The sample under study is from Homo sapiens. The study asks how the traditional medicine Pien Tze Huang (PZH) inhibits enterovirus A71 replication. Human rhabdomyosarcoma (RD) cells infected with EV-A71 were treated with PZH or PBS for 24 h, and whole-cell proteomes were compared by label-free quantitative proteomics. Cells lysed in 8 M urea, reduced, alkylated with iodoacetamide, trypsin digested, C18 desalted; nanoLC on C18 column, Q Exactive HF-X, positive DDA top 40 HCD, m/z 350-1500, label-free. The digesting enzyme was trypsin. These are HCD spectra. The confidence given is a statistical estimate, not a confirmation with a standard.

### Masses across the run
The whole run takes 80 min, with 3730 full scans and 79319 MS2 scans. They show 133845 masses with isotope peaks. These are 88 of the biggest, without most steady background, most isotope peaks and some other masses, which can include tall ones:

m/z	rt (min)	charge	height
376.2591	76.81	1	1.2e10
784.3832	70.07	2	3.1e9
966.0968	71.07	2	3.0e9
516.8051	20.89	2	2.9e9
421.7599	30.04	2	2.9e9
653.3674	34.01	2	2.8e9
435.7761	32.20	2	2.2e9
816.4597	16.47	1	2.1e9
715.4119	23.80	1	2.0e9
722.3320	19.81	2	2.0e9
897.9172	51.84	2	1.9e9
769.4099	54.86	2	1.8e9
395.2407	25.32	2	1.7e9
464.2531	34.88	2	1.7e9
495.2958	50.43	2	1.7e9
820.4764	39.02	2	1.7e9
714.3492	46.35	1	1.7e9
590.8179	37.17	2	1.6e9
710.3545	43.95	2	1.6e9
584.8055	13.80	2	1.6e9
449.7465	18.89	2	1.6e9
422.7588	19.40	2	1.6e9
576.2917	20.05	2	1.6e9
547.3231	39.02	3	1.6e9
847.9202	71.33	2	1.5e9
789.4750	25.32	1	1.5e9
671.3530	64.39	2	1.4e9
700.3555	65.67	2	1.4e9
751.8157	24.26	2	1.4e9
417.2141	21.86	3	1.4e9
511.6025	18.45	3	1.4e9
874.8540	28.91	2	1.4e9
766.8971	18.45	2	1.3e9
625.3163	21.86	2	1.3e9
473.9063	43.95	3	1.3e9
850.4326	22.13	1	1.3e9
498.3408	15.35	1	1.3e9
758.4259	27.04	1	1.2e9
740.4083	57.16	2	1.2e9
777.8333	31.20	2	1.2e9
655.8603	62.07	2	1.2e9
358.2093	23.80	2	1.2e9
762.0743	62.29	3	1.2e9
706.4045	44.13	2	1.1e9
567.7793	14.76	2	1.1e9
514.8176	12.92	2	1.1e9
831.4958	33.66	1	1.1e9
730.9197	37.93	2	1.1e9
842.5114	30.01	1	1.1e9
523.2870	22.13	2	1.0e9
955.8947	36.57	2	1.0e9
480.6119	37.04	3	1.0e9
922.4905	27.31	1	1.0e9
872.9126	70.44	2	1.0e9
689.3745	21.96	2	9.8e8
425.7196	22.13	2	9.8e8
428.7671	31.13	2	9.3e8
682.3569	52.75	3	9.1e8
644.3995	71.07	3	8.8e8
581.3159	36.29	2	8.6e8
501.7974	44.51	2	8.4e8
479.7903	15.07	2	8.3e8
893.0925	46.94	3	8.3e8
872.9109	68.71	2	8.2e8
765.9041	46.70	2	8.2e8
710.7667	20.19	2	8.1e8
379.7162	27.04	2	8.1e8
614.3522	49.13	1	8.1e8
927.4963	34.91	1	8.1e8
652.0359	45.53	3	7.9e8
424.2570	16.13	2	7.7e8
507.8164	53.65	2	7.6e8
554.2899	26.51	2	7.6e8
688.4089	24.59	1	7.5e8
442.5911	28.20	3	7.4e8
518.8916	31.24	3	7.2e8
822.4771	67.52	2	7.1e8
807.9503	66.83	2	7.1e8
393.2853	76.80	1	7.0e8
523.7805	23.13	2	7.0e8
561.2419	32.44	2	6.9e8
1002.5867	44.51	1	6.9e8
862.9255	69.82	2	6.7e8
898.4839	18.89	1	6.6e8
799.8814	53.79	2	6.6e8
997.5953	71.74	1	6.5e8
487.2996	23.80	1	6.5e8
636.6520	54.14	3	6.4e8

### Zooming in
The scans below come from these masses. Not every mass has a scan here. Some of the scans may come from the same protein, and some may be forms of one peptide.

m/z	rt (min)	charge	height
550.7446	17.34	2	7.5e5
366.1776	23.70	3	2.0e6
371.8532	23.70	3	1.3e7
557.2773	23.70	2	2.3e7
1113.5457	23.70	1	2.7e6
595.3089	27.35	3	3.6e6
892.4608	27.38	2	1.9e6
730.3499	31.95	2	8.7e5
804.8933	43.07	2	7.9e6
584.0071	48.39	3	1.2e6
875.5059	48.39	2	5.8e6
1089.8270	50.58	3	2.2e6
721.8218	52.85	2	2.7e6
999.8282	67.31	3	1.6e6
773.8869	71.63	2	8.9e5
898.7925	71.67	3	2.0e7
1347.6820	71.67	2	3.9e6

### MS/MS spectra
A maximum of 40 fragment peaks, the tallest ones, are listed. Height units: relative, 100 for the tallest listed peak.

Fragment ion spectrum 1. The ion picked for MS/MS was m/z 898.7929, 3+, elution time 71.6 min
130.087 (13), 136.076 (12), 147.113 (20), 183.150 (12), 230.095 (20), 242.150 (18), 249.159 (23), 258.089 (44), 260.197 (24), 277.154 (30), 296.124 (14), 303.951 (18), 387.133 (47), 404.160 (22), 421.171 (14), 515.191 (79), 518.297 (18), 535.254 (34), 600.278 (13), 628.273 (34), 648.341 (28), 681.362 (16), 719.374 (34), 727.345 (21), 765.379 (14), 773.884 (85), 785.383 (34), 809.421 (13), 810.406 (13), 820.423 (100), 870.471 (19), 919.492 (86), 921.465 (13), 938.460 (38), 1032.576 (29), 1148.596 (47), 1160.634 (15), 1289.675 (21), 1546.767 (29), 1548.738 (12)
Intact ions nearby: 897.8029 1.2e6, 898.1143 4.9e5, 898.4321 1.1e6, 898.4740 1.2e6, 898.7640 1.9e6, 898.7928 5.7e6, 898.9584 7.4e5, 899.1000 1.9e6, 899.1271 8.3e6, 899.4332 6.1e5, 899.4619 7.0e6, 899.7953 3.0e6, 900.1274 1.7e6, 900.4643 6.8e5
Fragment ions: y1 (147.113), y2 (260.197), y4 (535.254), y5 (648.341), y6 (719.374), y7 (820.423), y8 (919.492), y9 (1032.576), y10 (1160.634), y11 (1289.675), y13 (1546.767), y13^2 (773.884), b2 (277.154), b4 (518.297), b5 (681.362), b6 (809.421), b7 (938.460), b9 (1148.596), y1-NH3 (130.087), a2 (249.159), int. PC(+57.02)-CO (230.095), int. LQ (242.150), int. PC(+57.02) (258.089), int. PC(+57.02)E (387.133), int. YQE (421.171), int. PC(+57.02)EQ (515.191), int. PC(+57.02)EQL (628.273), int. PC(+57.02)EQLV (727.345), imm(Y) (136.076)
Top hit: YLLQYQEPIPC(+57.02)EQLVTALC(+57.02)DIK
Match confidence: secure, 99%
Protein: Proteasome subunit alpha type-4 (PSMA4, P25789)

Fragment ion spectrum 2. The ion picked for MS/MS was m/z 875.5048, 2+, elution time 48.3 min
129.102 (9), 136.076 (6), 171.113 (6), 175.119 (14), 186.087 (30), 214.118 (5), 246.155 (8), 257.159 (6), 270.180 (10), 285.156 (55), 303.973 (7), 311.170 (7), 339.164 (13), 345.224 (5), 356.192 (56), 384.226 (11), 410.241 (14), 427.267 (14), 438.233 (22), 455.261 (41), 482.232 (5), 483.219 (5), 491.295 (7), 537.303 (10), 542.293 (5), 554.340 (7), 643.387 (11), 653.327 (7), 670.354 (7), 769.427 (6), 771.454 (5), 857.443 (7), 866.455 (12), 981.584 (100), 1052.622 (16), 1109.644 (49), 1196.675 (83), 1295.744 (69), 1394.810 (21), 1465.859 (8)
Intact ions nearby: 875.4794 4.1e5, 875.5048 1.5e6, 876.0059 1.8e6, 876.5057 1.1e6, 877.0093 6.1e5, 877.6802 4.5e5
Fragment ions: y1 (175.119), y2 (246.155), y3 (345.224), y6 (643.387), y7 (771.454), y9 (981.584), y9^2 (491.295), y10 (1052.622), y11 (1109.644), y12 (1196.675), y13 (1295.744), y14 (1394.810), y15 (1465.859), b2 (186.087), b3 (285.156), b4 (356.192), b5 (455.261), b9 (769.427), b4-NH3 (339.164), b5-NH3 (438.233), b6-NH3 (537.303), a3 (257.159), a5 (427.267), int. VA (171.113), int. NV (214.118), int. VAV (270.180), int. NVAV (384.226), int. APLQ (410.241)
Top hit: ANVAVVSGAPLQGQLVAR
Match confidence: probable, 90%

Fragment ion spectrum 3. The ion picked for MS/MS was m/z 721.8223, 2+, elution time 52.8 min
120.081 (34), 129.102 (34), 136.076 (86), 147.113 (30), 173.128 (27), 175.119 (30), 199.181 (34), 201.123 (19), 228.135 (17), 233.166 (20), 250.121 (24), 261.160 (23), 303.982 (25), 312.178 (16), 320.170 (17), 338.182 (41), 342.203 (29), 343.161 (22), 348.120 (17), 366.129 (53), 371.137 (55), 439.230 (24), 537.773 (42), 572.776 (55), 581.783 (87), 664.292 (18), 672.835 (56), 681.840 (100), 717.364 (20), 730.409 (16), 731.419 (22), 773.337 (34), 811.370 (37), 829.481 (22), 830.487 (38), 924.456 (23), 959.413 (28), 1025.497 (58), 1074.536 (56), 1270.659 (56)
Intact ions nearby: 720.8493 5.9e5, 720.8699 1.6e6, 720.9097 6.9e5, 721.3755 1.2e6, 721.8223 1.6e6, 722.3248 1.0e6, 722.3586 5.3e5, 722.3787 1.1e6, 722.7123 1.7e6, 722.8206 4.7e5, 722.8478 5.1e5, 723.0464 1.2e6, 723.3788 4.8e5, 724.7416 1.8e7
Fragment ions: y1 (175.119), y2 (312.178), y6 (773.337), y7 (959.413), b3 (371.137)
Top hit: (-17.03)-QVC(+57.02)LWNSMEHR
Match confidence: probable, 90%
Protein: Echinoderm microtubule-associated protein-like 4 (EML4, Q9HC35)

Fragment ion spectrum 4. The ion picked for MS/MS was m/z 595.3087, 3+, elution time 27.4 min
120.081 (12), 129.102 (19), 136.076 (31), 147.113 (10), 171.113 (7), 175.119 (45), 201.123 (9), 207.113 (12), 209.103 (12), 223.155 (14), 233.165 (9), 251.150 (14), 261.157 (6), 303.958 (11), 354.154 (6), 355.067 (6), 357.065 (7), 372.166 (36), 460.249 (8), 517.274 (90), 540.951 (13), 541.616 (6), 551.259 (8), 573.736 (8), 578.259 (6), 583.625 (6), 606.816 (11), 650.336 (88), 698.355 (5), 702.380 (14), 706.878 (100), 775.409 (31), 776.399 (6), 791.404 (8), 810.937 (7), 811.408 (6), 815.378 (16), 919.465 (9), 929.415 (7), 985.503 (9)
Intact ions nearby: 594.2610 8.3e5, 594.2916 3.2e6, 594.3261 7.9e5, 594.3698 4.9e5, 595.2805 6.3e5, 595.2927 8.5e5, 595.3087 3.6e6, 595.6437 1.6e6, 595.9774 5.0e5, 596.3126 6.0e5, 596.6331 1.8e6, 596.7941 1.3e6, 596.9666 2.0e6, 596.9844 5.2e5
Fragment ions: y1 (175.119), y4 (460.249), y6 (702.380), y9 (985.503), y11^2 (606.816), y12^2 (650.336), y13^2 (706.878), y14^2 (775.409), y14^3 (517.274), y15^3 (540.951), b3 (372.166), b13^2 (698.355), b3-H2O (354.154), a2 (207.113), int. AV (171.113), int. LS (201.123), int. AH (209.103), int. HL-CO (223.155), int. HL (251.150), imm(Y) (136.076)
Top hit: YAHLSARPADEIAVDR
Match confidence: secure, 99%
Protein: Fascin (FSCN1, Q16658)

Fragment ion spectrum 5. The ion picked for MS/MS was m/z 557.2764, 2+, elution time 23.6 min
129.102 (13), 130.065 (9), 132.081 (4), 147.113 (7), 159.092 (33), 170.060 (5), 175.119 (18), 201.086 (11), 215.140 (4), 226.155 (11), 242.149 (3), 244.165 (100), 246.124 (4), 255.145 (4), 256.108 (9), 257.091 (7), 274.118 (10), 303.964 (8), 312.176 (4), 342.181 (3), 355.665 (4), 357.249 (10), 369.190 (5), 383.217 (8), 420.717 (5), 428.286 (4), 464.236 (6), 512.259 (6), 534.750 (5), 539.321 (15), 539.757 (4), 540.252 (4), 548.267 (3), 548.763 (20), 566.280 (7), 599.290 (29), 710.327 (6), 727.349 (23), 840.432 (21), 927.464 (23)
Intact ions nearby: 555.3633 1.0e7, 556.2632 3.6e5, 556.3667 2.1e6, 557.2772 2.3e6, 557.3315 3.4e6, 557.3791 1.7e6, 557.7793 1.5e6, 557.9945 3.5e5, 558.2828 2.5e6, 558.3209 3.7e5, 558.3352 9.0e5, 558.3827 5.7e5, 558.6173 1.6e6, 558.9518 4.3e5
Fragment ions: y1 (175.119), y2 (312.176), y3 (383.217), y4 (512.259), y5 (599.290), y6 (727.349), y7 (840.432), y7^2 (420.717), y8 (927.464), y8^2 (464.236), b2 (274.118), y6-NH3 (710.327), y6-NH3^2 (355.665), b2-H2O (256.108), b3-H2O (369.190), a2 (246.124), precursor-H2O^2 (548.267), precursor-NH3^2 (548.763), int. EA (201.086), int. LQ (242.149), imm(W) (159.092)
Top hit: WSLQSEAHR
Match confidence: secure, 99%
Protein: Fascin (FSCN1, Q16658)

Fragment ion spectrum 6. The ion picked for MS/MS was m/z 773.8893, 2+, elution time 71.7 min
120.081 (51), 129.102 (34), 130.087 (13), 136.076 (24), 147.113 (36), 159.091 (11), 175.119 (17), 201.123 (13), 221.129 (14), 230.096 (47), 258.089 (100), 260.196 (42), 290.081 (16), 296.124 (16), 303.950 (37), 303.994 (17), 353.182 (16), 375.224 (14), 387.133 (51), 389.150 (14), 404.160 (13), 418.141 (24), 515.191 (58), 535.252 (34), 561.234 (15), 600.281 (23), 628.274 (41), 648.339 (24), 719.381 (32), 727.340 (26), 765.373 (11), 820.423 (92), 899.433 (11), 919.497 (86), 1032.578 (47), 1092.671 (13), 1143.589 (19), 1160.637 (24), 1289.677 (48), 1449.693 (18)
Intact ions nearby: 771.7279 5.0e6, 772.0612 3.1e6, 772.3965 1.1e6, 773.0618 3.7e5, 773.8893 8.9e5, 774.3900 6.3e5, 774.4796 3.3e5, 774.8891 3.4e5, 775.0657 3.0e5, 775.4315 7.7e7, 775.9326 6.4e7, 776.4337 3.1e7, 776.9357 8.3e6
Compared with scan 1, the neutral mass is about 1147.59 Da lighter. The peaks in common include that scan's y4, y5, y6, y7, y8, y9, y10 and y11.
Fragment ions: y1 (147.113), y2 (260.196), y3 (375.224), y4 (535.252), y5 (648.339), y6 (719.381), y7 (820.423), y8 (919.497), y9 (1032.578), y10 (1160.637), y11 (1289.677), y12 (1449.693), b2 (258.089), b3 (387.133), b4 (515.191), b5 (628.274), b6 (727.340), b8 (899.433), y1-H2O (129.102), y1-NH3 (130.087), a2 (230.096), a5 (600.281), precursor-NH3^2 (765.373), int. VT (201.123), int. C(+57.02)E (290.081), int. LC(+57.02)D (389.150), int. C(+57.02)EQ (418.141)
Top hit: PC(+57.02)EQLVTALC(+57.02)DIK
Match confidence: secure, 99%
Protein: Proteasome subunit alpha type-4 (PSMA4, P25789)

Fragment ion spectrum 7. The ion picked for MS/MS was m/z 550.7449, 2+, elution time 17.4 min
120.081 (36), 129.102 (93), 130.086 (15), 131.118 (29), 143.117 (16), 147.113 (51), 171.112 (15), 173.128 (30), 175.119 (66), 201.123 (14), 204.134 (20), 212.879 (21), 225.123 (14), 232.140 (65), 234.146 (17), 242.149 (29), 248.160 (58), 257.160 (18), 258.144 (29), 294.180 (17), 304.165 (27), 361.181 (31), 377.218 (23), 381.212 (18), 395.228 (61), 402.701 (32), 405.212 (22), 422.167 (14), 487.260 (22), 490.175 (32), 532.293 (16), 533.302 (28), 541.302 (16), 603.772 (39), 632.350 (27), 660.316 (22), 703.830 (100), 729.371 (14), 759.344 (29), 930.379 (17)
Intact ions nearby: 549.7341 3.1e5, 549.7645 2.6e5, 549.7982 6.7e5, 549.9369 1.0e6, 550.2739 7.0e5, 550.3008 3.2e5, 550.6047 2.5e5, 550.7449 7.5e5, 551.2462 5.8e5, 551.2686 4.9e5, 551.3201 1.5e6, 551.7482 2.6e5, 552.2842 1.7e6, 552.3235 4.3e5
Fragment ions: y1 (175.119), y2 (232.140), y3 (361.181), y7 (930.379), b2 (171.112), a2 (143.117), imm(F) (120.081)
Top hit: VAFRDC(+47.98)EGR
Match confidence: probable, 85%
Protein: Fascin (FSCN1, Q16658)

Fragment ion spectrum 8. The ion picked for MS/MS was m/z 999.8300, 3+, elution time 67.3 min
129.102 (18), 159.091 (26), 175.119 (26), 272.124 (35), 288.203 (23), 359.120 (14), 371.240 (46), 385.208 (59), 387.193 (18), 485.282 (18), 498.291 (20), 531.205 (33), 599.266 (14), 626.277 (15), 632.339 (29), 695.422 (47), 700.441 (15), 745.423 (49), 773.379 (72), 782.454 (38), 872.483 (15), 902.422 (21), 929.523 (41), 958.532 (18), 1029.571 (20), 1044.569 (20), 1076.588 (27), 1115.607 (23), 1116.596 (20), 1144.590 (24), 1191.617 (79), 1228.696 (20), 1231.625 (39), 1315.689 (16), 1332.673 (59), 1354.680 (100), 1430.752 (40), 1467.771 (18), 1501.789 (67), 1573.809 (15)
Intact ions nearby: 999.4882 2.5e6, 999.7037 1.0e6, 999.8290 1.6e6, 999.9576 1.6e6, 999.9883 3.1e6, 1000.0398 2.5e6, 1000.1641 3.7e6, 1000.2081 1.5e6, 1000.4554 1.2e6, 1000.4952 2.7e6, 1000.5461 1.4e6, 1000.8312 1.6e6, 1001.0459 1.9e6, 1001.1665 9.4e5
Fragment ions: y1 (175.119), y2 (288.203), y5 (632.339), y6 (745.423), y8 (958.532), y9 (1029.571), y10 (1144.590), y11 (1231.625), y12 (1332.673), y15 (1573.809), int. NED (359.120)
Top hit: IYKLNEDMAC(+57.02)SVAGITSDANVLTNELR
Match confidence: probable, 90%
Protein: Proteasome subunit alpha type-4 (PSMA4, P25789)

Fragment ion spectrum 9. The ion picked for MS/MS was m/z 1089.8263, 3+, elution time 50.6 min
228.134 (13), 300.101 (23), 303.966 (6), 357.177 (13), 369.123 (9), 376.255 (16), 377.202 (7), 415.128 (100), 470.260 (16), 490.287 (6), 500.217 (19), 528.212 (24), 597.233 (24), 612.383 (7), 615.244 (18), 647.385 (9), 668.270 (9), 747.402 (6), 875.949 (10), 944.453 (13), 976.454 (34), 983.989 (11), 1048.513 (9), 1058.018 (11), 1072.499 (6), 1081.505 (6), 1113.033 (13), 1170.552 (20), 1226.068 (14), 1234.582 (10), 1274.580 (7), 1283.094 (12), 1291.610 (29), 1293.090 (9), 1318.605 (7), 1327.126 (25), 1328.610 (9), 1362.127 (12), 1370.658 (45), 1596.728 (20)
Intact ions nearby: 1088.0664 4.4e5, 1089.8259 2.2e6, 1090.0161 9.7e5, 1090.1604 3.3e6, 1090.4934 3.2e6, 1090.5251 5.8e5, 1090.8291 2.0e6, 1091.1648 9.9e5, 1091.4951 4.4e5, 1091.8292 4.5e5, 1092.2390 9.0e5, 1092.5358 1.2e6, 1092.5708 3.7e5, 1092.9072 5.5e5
Fragment ions: y3 (376.255), y5 (647.385), y12^2 (747.402), y14^2 (875.949), y16^2 (983.989), y17^2 (1048.513), y18^2 (1113.033), y19^2 (1170.552), y20^2 (1234.582), y21^2 (1291.610), y22^2 (1327.126), b3 (300.101), b4 (415.128), b5 (528.212), b6 (615.244), y20-NH3^2 (1226.068), y21-NH3^2 (1283.094), y22-NH3^2 (1318.605), y23-NH3^2 (1362.127), b6-H2O (597.233), b7-H2O (668.270), a5 (500.217)
Top hit: (-17.03)-QGMDLSANQDEETDQETFQLEIDRDTKK
Match confidence: secure, 99%
Protein: Fascin (FSCN1, Q16658)

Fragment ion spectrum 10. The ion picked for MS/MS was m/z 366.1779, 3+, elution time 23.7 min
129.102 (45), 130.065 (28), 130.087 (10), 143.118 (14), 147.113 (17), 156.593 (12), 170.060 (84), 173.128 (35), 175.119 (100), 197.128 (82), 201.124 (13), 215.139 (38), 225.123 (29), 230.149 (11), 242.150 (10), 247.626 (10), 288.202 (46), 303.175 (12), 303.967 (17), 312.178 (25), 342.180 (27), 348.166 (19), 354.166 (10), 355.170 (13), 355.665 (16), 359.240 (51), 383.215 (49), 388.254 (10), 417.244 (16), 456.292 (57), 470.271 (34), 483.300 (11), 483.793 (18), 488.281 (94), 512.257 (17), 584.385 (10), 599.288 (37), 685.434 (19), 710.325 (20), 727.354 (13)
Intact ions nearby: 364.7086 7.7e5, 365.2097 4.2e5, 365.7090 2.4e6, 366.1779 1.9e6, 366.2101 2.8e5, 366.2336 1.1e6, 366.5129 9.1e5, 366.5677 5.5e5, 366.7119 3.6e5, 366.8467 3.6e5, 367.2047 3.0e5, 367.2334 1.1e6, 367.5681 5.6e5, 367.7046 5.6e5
Relative to scan 5, the neutral mass is about 17.03 Da lighter. Recurring here: scan 5's y1, y2, y3, y4 and y5. Shifted by that mass: scan 5's y6 to 710.325.
Fragment ions: y1 (175.119), y2 (312.178), y2^2 (156.593), y3 (383.215), y4 (512.257), y5 (599.288), y6 (710.325), y6^2 (355.665), y4-H2O^2 (247.626)
Top hit: WSLQ(-17.03)SEAHR
Match confidence: favoured, 70%
Protein: Fascin (FSCN1, Q16658), if the peptide is right

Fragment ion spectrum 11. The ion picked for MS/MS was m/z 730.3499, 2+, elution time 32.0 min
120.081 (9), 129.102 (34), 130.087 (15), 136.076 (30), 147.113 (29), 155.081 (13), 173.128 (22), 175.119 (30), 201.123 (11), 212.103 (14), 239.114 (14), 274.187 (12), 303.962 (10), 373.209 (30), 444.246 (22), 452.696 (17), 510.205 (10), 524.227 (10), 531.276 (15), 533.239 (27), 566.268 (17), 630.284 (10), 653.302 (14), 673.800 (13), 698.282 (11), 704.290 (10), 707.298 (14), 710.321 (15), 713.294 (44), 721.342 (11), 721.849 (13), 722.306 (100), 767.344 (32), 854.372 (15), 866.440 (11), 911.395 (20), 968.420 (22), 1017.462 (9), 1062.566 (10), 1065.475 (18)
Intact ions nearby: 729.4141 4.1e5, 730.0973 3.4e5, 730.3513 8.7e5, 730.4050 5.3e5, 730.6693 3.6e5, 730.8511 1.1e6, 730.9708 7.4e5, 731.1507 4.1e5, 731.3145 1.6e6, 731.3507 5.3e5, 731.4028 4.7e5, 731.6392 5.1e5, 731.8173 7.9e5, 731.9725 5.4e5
Fragment ions: no assignments
Top hit: no reliable match

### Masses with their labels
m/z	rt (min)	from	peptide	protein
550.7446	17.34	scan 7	VAFRDC(+47.98)EGR	FSCN1
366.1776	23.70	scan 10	WSLQ(-17.03)SEAHR (uncertain)	FSCN1, if the peptide is right
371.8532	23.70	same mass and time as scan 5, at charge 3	WSLQSEAHR	FSCN1
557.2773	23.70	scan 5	WSLQSEAHR	FSCN1
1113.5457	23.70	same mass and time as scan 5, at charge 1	WSLQSEAHR	FSCN1
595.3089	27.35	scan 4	YAHLSARPADEIAVDR	FSCN1
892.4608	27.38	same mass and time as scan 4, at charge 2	YAHLSARPADEIAVDR	FSCN1
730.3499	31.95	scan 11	unassigned	-
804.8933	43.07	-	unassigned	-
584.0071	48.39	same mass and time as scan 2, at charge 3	ANVAVVSGAPLQGQLVAR	-
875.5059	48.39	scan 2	ANVAVVSGAPLQGQLVAR	-
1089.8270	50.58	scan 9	(-17.03)-QGMDLSANQDEETDQETFQLEIDRDTKK	FSCN1
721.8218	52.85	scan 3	(-17.03)-QVC(+57.02)LWNSMEHR	EML4
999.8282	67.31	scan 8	IYKLNEDMAC(+57.02)SVAGITSDANVLTNELR	PSMA4
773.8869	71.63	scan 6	PC(+57.02)EQLVTALC(+57.02)DIK	PSMA4
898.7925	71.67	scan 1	YLLQYQEPIPC(+57.02)EQLVTALC(+57.02)DIK	PSMA4
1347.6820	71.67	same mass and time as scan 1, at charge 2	YLLQYQEPIPC(+57.02)EQLVTALC(+57.02)DIK	PSMA4

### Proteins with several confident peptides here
- Scans 1, 6 and 8: 3 peptides of Proteasome subunit alpha type-4 (PSMA4, P25789). These scans cover residues 65-91 and 97-118 of its 261 residues.
- Scans 4, 5, 7 and 9: 4 peptides of Fascin (FSCN1, Q16658). These scans cover residues 101-109, 152-167, 221-229 and 277-304 of its 493 residues. Scan 10 may belong here too.